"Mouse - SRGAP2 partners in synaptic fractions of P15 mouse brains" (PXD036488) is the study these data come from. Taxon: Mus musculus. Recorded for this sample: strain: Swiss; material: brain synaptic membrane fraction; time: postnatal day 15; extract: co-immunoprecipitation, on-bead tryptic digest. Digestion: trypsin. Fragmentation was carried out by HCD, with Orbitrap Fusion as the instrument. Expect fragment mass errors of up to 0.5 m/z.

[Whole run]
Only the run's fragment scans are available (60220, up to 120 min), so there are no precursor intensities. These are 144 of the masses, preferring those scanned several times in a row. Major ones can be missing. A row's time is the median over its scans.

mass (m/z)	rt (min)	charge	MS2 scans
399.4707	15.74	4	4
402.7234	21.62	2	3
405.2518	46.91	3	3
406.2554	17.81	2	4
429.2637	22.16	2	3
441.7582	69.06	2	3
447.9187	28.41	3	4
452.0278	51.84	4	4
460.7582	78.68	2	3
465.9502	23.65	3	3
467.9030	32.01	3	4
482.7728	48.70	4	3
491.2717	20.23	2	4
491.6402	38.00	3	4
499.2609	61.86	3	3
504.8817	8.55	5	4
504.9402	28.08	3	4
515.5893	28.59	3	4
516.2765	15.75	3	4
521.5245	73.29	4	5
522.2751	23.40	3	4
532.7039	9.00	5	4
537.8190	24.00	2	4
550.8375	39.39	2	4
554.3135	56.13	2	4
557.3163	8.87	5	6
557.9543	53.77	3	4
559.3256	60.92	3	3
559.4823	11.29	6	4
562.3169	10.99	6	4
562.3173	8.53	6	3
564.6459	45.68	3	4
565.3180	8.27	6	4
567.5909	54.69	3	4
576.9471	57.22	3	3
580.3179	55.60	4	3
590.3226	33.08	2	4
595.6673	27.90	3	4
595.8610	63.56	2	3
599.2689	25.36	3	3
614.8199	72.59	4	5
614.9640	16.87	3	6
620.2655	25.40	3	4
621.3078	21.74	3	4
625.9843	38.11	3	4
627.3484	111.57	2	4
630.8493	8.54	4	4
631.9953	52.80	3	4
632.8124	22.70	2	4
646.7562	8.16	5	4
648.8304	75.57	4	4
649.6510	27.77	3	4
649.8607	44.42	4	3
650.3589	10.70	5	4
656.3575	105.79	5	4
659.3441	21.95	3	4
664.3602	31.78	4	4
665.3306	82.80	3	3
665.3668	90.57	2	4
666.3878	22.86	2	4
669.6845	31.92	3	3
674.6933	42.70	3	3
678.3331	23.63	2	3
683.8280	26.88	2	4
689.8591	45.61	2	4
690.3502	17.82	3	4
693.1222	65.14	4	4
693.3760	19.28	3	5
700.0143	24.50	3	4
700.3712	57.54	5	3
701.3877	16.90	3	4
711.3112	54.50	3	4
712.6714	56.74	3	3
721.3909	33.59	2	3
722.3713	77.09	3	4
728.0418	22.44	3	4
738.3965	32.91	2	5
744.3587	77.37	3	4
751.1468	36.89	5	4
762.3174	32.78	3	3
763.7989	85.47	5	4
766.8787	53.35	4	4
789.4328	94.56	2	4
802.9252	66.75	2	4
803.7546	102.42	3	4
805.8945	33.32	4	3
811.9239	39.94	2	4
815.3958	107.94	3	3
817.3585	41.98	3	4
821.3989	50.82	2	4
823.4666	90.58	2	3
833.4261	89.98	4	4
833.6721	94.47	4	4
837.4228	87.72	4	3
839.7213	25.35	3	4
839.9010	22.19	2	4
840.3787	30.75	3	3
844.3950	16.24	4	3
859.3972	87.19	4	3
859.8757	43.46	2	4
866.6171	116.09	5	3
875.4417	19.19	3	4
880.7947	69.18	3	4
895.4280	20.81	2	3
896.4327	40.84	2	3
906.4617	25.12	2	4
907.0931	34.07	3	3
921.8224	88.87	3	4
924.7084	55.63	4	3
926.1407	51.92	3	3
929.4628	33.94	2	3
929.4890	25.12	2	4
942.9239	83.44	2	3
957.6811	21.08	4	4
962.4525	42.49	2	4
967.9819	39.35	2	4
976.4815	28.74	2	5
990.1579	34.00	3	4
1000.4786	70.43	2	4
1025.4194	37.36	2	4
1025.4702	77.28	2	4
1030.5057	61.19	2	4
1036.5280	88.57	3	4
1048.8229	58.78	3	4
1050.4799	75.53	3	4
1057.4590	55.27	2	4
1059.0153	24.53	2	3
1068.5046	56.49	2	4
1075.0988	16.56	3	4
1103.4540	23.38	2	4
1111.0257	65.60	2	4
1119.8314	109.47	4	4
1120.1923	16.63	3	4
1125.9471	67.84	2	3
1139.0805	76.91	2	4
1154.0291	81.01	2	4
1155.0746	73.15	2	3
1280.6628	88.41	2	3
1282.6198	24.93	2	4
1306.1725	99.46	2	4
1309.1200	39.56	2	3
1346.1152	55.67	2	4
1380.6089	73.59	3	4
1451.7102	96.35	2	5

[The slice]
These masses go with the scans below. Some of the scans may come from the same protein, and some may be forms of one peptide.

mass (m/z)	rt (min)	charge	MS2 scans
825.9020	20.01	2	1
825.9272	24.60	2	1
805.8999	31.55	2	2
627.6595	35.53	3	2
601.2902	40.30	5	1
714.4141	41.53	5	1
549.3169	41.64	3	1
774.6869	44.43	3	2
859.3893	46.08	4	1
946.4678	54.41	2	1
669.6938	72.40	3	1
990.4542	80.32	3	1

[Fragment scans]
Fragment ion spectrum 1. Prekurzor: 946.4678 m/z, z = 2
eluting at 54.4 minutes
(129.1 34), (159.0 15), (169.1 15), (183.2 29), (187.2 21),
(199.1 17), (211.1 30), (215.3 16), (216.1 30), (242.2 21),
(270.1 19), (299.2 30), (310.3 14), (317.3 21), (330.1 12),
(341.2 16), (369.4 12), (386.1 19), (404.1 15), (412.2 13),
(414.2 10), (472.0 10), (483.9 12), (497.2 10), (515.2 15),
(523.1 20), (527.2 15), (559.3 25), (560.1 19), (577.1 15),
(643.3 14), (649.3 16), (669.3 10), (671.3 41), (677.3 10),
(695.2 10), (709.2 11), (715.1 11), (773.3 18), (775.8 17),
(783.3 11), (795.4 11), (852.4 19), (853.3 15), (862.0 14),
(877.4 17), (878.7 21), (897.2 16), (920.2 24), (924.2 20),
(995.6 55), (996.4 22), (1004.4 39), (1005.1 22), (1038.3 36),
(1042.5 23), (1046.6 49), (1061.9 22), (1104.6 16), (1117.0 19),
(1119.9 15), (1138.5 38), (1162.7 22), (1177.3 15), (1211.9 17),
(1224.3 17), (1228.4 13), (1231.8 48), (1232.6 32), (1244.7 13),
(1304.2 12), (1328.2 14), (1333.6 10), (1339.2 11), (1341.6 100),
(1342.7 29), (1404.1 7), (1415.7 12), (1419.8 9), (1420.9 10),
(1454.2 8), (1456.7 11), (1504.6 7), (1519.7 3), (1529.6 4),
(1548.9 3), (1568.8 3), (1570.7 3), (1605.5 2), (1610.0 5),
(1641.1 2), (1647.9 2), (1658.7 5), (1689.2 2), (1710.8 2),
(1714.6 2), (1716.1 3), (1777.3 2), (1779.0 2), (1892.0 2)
Ion assignments:
559.3 y5
1046.6 y10
1244.7 y12 +PT
1341.6 y13 +P
671.3 y13^2
852.4 y16^2 +QSF
317.3 b3 +TSQ
404.1 b4 +S
1333.6 b13
1658.7 b16 +PLD
129.1 y1-18
216.1 y2-18
643.3 y6-17
299.2 b3-18
386.1 b4-18
1342.7 y13 isotope
Peptide matches:
1. TSQSFPPTGDTITPLDSK - secure, 99%
Protein: Protein piccolo (Pclo, Q9QYX7)

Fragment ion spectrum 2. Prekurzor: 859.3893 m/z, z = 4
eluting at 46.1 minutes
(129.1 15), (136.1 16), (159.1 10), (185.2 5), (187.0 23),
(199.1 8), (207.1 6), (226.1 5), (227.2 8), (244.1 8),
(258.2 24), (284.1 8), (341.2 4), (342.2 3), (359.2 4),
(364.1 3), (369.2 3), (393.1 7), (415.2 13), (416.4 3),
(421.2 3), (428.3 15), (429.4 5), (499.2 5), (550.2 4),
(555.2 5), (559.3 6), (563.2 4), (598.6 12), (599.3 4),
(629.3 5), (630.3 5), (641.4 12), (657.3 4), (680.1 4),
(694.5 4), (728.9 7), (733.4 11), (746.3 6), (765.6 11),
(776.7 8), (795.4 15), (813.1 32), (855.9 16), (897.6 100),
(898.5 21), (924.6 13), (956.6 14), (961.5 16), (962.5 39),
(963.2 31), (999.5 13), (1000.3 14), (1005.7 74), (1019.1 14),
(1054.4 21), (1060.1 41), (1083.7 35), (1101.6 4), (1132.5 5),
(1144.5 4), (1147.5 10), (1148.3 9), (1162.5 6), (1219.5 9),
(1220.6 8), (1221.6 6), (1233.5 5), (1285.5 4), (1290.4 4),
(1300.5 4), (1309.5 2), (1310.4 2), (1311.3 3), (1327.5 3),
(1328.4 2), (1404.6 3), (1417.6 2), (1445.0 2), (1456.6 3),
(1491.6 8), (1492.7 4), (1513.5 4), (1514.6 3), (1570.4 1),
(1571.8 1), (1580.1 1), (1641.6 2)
Ion assignments:
563.2 y5
897.6 y16^2
598.6 y16^3
961.5 y17^2 +K
1019.1 y18^2 +D
1054.4 y19^2 +A
1147.5 y20^2 +W
765.6 y20^3
924.6 y24^3
962.5 y25^3 +N
1005.7 y26^3 +E
1060.1 y27^3 +Y
1083.7 y28^3 +A
187.0 b2 +GE
258.2 b3 +A
421.2 b4 +Y
550.2 b5 +E
1327.5 b11
1513.5 b13 +AD
1641.6 b14 +K
956.6 y25-18^3
1309.5 b11-18
641.4 y10^2 or y17^3
733.4 y12^2 or b7-18
136.1 imm. Y
159.1 imm. W
1328.4 b11 isotope
1514.6 b13 isotope
Peptide matches:
1. GEAYENSDFKWADKPSGSPSFWNRDEASTR - secure, 99%
Protein: G-protein coupled receptor-associated sorting protein 1 (Gprasp1, Q5U4C1)

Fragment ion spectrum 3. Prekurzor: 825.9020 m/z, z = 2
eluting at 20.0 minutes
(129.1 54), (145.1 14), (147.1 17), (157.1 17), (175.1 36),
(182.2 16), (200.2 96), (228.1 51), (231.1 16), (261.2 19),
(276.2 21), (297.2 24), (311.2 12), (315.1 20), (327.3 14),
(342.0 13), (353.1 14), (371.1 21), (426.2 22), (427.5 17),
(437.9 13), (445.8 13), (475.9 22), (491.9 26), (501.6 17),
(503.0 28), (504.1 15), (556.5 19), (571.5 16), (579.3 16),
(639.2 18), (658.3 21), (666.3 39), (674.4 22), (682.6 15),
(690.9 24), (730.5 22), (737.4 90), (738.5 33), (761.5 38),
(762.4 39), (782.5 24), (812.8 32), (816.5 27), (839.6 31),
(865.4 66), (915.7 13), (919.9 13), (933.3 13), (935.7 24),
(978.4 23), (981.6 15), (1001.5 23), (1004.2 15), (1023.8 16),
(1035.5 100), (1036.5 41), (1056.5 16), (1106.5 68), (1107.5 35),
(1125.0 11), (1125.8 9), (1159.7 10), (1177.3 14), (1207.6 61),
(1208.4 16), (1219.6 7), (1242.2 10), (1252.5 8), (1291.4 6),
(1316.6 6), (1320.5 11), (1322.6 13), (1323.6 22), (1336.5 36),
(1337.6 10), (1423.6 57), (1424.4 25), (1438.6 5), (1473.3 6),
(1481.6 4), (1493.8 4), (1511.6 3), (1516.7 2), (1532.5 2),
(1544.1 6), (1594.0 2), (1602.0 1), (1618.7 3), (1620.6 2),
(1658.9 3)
Ion assignments:
175.1 y1 +R
276.2 y2 +T
579.3 y5 +SSE
666.3 y6 +S
737.4 y7 +A
865.4 y8 +Q
978.4 y9 +L
1035.5 y10 +G
1106.5 y11 +A
1207.6 y12 +T
1336.5 y13 +E
1423.6 y14 +S
228.1 b2 +NL
315.1 b3 +S
157.1 y1-18
297.2 b3-18
426.2 b4-18
200.2 a2
738.5 y7 isotope
1036.5 y10 isotope
1107.5 y11 isotope
1208.4 y12 isotope
1337.6 y13 isotope
1424.4 y14 isotope
Peptide matches:
1. NLSETAGLQASSSETR - secure, 99%
Protein: ATP synthase subunit C lysine N-methyltransferase (Atpsckmt, Q9D1Z3)

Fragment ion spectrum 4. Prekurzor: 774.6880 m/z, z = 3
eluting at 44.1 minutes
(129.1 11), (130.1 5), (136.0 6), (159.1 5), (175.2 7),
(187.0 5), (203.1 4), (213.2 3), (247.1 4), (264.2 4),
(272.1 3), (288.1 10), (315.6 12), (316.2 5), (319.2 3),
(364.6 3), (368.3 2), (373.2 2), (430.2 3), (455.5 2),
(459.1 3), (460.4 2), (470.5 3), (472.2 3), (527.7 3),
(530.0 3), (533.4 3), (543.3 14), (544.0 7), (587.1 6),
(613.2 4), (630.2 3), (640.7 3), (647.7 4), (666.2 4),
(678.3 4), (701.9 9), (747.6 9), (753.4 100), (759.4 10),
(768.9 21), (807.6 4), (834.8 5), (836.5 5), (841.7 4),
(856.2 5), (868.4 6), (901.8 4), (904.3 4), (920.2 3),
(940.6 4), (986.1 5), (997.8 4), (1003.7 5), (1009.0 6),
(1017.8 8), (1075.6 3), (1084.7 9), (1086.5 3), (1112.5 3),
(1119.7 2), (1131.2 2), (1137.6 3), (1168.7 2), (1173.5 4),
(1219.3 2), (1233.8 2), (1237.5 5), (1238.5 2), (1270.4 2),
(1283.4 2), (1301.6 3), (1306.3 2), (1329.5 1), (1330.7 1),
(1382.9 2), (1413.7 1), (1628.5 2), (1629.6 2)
Ion assignments:
175.2 y1 +R
288.1 y2 +L
315.6 y5^2 +GRE
373.2 y6^2 +D
543.3 y10^2
701.9 y13^2 +AMD
759.4 y14^2 +D
868.4 y16^2 +AM[+15.9949]
272.1 b2 +RD
472.2 b4 +AE
587.1 b5 +D
920.2 b8 +AM[+15.9949]D
1237.5 b11 +AMD
647.7 b12^2 +G
1017.8 b19^2
613.2 y5-17
129.1 a1
768.9 precursor-18^3
1238.5 b11 isotope
Peptide matches:
1. RDAEDAM[+15.9949]DAMDGAVLDGRELR - secure, 99%
Protein: Serine/arginine-rich splicing factor 2 (Srsf2, Q62093)

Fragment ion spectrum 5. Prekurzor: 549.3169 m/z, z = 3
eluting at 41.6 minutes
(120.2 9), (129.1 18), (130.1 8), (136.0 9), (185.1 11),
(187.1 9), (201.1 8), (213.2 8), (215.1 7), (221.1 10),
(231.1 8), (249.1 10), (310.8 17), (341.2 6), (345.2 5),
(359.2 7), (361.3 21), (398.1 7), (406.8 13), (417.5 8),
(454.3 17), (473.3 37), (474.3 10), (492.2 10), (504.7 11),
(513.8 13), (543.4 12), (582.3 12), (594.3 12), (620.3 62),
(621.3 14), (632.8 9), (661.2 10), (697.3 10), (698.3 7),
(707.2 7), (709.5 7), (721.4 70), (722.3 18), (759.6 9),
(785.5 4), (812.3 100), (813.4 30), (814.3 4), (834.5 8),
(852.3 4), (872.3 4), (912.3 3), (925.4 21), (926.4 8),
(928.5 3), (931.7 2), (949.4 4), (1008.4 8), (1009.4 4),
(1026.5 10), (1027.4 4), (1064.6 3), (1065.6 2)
Ion assignments:
473.3 y4
620.3 y5 +F
310.8 y5^2
721.4 y6 +T
361.3 y6^2
834.5 y7 +I
949.4 y8 +D
1064.6 y9 +D
341.2 b3 +ARL
454.3 b4 +L
582.3 b5 +Q
697.3 b6 +D
812.3 b7 +D
406.8 b7^2
925.4 b8 +I
1026.5 b9 +T
513.8 b9^2
129.1 y1-18
504.7 b9-18^2
543.4 precursor-18^3
474.3 y4 isotope
621.3 y5 isotope
722.3 y6 isotope
813.4 b7 isotope
926.4 b8 isotope
1027.4 b9 isotope
1065.6 y9 isotope
Peptide matches:
1. ARLLQDDITFGLRK - secure, 99%
Protein: Protein piccolo (Pclo, Q9QYX7)

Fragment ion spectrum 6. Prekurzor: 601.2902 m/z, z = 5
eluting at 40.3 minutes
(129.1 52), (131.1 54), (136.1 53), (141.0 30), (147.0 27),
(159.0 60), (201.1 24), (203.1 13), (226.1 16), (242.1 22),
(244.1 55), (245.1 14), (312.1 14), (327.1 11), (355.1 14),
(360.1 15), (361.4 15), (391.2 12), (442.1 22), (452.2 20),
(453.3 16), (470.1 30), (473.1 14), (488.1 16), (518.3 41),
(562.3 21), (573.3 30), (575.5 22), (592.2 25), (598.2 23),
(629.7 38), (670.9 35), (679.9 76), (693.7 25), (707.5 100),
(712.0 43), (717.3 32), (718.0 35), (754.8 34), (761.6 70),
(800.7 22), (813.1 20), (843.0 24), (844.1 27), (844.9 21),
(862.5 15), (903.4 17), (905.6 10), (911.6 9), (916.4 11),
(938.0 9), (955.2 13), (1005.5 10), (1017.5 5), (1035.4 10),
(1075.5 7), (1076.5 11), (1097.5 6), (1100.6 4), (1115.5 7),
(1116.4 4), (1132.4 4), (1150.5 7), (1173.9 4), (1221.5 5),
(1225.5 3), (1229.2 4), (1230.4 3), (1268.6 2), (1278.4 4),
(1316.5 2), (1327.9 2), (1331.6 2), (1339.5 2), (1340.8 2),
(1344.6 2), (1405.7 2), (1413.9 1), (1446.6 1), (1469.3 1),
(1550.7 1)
Ion assignments:
147.0 y1 +K
244.1 y2 +P
391.2 y3 +F
1035.4 y8
518.3 y8^2
1150.5 y9 +D
1221.5 y10 +A
679.9 y11^2 +H
761.6 y12^2 +Y
843.0 y13^2 +Y
562.3 y13^3
911.6 y14^2 +H
955.2 y15^2 +S
693.7 y17^3 +GL
1075.5 y18^2 +A
717.3 y18^3
159.0 b2 +GT
488.1 b5 +ESL
129.1 y1-18
226.1 y2-18
916.4 y7-18
1017.5 y8-18
141.0 b2-18
470.1 b5-18
1076.5 b11-18
1229.2 b22-18^2
131.1 a2
136.1 imm. Y
Peptide matches:
1. GTESLDHLAGLSHYYHADTSYRHFPK - secure, 99%
Protein: Protein piccolo (Pclo, Q9QYX7)

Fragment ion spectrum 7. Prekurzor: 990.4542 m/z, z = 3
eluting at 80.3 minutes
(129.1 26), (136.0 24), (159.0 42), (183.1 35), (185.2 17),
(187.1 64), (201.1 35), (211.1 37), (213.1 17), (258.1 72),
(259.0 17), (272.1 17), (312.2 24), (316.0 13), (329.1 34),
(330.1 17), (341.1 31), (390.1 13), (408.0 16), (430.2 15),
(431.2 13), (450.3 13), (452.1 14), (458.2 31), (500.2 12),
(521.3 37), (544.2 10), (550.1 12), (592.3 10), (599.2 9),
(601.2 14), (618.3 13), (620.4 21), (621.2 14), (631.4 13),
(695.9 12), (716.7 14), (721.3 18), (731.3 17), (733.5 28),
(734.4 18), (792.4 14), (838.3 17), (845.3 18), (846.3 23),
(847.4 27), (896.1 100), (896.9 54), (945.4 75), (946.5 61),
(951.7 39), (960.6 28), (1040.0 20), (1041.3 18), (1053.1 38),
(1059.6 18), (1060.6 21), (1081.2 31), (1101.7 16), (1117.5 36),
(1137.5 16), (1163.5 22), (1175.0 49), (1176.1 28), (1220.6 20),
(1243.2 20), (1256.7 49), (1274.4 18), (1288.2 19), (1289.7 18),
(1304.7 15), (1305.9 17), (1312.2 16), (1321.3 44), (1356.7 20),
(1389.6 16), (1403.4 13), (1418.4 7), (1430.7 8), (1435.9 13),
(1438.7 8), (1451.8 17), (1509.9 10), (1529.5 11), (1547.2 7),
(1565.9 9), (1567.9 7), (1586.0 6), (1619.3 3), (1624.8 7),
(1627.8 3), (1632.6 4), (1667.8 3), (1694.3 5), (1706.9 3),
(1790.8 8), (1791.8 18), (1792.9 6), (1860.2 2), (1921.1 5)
Ion assignments:
450.3 y3 +FRK
521.3 y4 +A
620.4 y5 +V
733.5 y6 +I
945.4 y8 +PD
1060.6 y9 +D
1304.7 y11 +Q[+0.9840]D
1451.8 y12 +F
1791.8 y15 +PQD
1053.1 y18^2 +LAE
1117.5 y19^2 +E
1175.0 y20^2 +D
1256.7 y21^2 +Y
838.3 y21^3
1321.3 y22^2 +E
1356.7 y23^2 +A
187.1 b2 +DA
258.1 b3 +A
329.1 b4 +A
458.2 b5 +E
129.1 y1-18
1312.2 y22-18^2
1403.4 b25-18^2
159.0 a2
136.0 imm. Y
1792.9 y15 isotope
Peptide matches:
1. DAAAEYDELAEPQDFQ[+0.9840]DDPDIVAFRK - favoured, 80%
2. none of these - outside chance, 20%
Protein: Dynactin subunit 4 (Dctn4, Q8CBY8), if the peptide is right

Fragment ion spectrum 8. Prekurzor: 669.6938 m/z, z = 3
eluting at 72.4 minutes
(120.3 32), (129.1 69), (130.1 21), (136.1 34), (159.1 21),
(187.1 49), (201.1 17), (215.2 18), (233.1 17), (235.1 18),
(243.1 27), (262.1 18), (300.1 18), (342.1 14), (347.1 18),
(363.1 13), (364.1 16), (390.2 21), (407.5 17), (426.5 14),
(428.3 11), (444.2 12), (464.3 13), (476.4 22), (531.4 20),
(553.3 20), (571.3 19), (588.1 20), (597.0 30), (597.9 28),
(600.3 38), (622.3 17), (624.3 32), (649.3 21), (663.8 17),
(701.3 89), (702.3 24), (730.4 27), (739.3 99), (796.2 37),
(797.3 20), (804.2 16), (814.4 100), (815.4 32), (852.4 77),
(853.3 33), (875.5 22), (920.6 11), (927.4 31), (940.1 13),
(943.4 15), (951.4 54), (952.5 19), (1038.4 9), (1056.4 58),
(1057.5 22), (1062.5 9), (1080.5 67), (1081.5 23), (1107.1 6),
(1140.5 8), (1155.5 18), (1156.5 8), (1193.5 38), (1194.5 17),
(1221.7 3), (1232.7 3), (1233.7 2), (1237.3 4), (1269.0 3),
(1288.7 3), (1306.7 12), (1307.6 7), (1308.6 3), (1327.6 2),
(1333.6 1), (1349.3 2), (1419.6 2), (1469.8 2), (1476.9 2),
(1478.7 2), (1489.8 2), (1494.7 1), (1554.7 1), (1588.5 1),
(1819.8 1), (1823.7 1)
Ion assignments:
262.1 y2 +DK
390.2 y3 +K
553.3 y4 +Y
624.3 y5 +A
739.3 y6 +D
852.4 y7 +L
951.4 y8 +V
476.4 y8^2
1080.5 y9 +E
1193.5 y10 +L
597.0 y10^2
1306.7 y11 +I
1419.6 y12 +I
796.2 y14^2 +DG
875.5 y16^2 +TG
940.1 y17^2 +E
588.1 b6
701.3 b7 +I
814.4 b8 +I
927.4 b9 +L
464.3 b9^2
1056.4 b10 +E
1155.5 b11 +V
129.1 y1-18
1062.5 y9-18
1288.7 y11-18
342.1 b3-17
571.3 b6-17
1038.4 b10-18
663.8 precursor-18^3
136.1 imm. Y
702.3 b7 isotope
815.4 b8 isotope
853.3 y7 isotope
952.5 y8 isotope
1057.5 b10 isotope
1081.5 y9 isotope
1156.5 b11 isotope
1194.5 y10 isotope
1307.6 y11 isotope
Peptide matches:
1. KETGDGIILEVLDAYKDK - secure, 99%
Protein: Protein piccolo (Pclo, Q9QYX7)

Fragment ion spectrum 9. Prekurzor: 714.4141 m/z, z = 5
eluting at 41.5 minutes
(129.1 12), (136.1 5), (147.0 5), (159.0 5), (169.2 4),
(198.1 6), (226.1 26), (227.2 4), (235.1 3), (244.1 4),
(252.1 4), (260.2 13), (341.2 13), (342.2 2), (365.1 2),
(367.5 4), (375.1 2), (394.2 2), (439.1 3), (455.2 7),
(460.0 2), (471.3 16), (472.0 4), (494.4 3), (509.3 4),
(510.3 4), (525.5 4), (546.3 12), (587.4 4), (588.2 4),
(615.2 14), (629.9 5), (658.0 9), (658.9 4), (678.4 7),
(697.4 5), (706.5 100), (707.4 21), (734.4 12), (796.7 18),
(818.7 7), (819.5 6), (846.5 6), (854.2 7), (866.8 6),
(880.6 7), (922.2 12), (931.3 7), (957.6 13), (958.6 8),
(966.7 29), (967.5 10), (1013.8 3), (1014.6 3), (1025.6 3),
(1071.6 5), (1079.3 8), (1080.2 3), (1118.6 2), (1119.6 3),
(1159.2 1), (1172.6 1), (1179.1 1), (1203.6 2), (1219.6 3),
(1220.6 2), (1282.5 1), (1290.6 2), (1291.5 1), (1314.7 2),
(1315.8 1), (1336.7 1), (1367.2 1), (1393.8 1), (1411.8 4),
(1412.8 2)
Ion assignments:
147.0 y1 +K
244.1 y2 +P
341.2 y3 +P
509.3 y5 +PA
734.4 y7 +PK
460.0 y9^2 +AL
1314.7 y13
658.0 y13^2
1411.8 y14 +P
706.5 y14^2
226.1 b2 +KP
796.7 b15^2
880.6 b17^2 +PA
966.7 b19^2 +TA
129.1 y1-18
394.2 y4-18
922.2 b18-18^2
198.1 a2
615.2 b6-17 or b18-18^3
957.6 b19-18^2 or a9
1315.8 y13 isotope
1412.8 y14 isotope
Peptide matches:
1. KPPPLVKQPTLHGPTPATAPQPPVAEALPKPAPPK - secure, 99%
Protein: Protein piccolo (Pclo, Q9QYX7)

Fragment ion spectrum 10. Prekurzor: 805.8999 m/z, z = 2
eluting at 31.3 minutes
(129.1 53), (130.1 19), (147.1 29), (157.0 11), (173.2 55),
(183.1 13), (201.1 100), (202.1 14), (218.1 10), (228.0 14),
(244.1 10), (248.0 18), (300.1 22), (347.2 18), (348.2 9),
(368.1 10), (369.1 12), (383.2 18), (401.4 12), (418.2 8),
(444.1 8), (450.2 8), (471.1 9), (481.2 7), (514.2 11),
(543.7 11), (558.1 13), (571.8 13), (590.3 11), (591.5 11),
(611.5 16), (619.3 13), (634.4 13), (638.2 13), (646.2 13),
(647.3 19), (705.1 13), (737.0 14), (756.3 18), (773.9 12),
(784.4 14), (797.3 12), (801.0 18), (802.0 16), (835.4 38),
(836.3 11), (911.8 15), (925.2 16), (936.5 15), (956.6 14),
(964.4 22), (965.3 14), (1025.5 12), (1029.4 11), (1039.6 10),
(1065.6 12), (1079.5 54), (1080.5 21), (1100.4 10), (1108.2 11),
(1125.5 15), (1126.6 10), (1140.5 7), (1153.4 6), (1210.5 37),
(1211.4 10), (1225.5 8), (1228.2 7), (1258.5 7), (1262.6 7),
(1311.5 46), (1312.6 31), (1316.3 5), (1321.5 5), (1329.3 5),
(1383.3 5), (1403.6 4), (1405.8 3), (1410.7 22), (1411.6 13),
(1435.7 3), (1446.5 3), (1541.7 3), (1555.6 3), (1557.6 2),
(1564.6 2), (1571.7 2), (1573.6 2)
Ion assignments:
147.1 y1 +K
248.0 y2 +T
347.2 y3 +V
835.4 y8
418.2 y8^2
1079.5 y10 +DE
1210.5 y11 +M
1311.5 y12 +T
1410.7 y13 +V
201.1 b2 +TV
300.1 b3 +V
129.1 y1-18
183.1 b2-18
383.2 b4-18
514.2 b5-18
1446.5 b14-18
173.2 a2
619.3 a6
647.3 b6 or y6
964.4 y9 or b9
836.3 y8 isotope
1080.5 y10 isotope
1211.4 y11 isotope
1312.6 y12 isotope
1411.6 y13 isotope
Peptide matches:
1. TVVTMDESTSNVVTK - secure, 99%
Protein: Protein piccolo (Pclo, Q9QYX7)

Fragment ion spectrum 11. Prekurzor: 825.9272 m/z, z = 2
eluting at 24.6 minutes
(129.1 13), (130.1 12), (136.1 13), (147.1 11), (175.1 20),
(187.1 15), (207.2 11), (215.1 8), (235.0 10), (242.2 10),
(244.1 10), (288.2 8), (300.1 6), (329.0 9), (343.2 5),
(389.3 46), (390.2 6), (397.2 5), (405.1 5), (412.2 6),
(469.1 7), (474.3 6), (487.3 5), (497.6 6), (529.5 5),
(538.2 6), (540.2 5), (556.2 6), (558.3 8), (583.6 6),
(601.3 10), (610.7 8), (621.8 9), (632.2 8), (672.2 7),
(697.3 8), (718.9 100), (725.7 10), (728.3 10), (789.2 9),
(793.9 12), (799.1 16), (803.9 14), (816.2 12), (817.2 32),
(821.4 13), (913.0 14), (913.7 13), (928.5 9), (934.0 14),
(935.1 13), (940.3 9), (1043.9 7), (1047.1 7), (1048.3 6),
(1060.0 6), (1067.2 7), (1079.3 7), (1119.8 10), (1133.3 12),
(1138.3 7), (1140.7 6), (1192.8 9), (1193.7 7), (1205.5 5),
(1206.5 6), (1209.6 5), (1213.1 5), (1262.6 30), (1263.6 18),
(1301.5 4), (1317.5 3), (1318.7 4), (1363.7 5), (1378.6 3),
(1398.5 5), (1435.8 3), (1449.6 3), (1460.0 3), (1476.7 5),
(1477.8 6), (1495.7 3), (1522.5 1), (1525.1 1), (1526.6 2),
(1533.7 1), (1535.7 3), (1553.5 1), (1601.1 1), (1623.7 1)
Ion assignments:
175.1 y1 +R
288.2 y2 +L
389.3 y3 +T
601.3 y5 +PD
789.2 y7 +TS
1209.6 y10 +TYR
718.9 y12^2 +NL
215.1 b2 +VD
329.0 b3 +N
1262.6 b11
1363.7 b12 +T
1476.7 b13 +L
487.3 y4-17
928.5 y8-17
1533.7 y13-18
187.1 a2
817.2 precursor-18^2
136.1 imm. Y
390.2 y3 isotope
1263.6 b11 isotope
1477.8 b13 isotope
Peptide matches:
1. VDNLTYRTSPDTLR - secure, 99%
Protein: Serine/arginine-rich splicing factor 2 (Srsf2, Q62093)

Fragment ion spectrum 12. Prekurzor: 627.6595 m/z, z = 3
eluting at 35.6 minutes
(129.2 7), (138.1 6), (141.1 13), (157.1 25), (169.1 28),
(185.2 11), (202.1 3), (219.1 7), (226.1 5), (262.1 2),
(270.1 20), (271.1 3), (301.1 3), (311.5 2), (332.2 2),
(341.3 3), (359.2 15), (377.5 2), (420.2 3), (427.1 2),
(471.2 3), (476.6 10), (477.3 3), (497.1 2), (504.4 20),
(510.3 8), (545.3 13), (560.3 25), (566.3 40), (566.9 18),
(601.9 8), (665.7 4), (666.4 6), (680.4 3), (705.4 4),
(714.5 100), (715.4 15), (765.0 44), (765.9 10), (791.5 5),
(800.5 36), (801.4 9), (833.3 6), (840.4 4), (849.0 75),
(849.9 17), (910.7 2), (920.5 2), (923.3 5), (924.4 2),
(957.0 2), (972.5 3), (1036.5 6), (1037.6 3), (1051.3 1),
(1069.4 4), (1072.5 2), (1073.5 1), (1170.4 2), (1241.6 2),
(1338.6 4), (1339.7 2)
Ion assignments:
359.2 y3 +SPR
545.3 y10^2
665.7 y12^2 +QL
714.5 y13^2 +P
476.6 y13^3
765.0 y14^2 +T
510.3 y14^3
800.5 y15^2 +A
849.0 y16^2 +P
185.2 b2 +AL
566.9 b11^2
341.3 y3-18
1072.5 y10-17
705.4 y13-18^2
504.4 y14-18^3
791.5 y15-18^2
157.1 a2 or y1-18
1073.5 y10-17 isotope
Peptide matches:
1. ALPATPQLPSRSGMDSPR - secure, 99%
Protein: WAS/WASL-interacting protein family member 1 (Wipf1, Q8K1I7)

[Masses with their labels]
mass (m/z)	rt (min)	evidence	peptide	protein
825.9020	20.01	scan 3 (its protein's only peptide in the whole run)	NLSETAGLQASSSETR	Atpsckmt (rests on one peptide)
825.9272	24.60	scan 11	VDNLTYRTSPDTLR	Srsf2
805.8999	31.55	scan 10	TVVTMDESTSNVVTK	Pclo
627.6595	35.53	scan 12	ALPATPQLPSRSGMDSPR	Wipf1
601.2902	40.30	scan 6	GTESLDHLAGLSHYYHADTSYRHFPK	Pclo
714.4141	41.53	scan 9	KPPPLVKQPTLHGPTPATAPQPPVAEALPKPAPPK	Pclo
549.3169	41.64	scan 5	ARLLQDDITFGLRK	Pclo
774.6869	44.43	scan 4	RDAEDAM[+15.9949]DAMDGAVLDGRELR	Srsf2
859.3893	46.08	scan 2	GEAYENSDFKWADKPSGSPSFWNRDEASTR	Gprasp1
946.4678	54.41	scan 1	TSQSFPPTGDTITPLDSK	Pclo
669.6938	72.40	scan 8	KETGDGIILEVLDAYKDK	Pclo
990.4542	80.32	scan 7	DAAAEYDELAEPQDFQ[+0.9840]DDPDIVAFRK (uncertain)	Dctn4, if the peptide is right

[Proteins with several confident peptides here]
- Scans 1, 5, 6, 8, 9 and 10: 6 peptides of Protein piccolo (Pclo, Q9QYX7). These scans cover residues 644-678, 745-762, 2239-2256, 2836-2850, 4063-4088 and 4162-4175 of its 5068 residues.
- Scans 4 and 11: 2 peptides of Serine/arginine-rich splicing factor 2 (Srsf2, Q62093). These scans cover residues 18-31 and 66-86 of its 221 residues.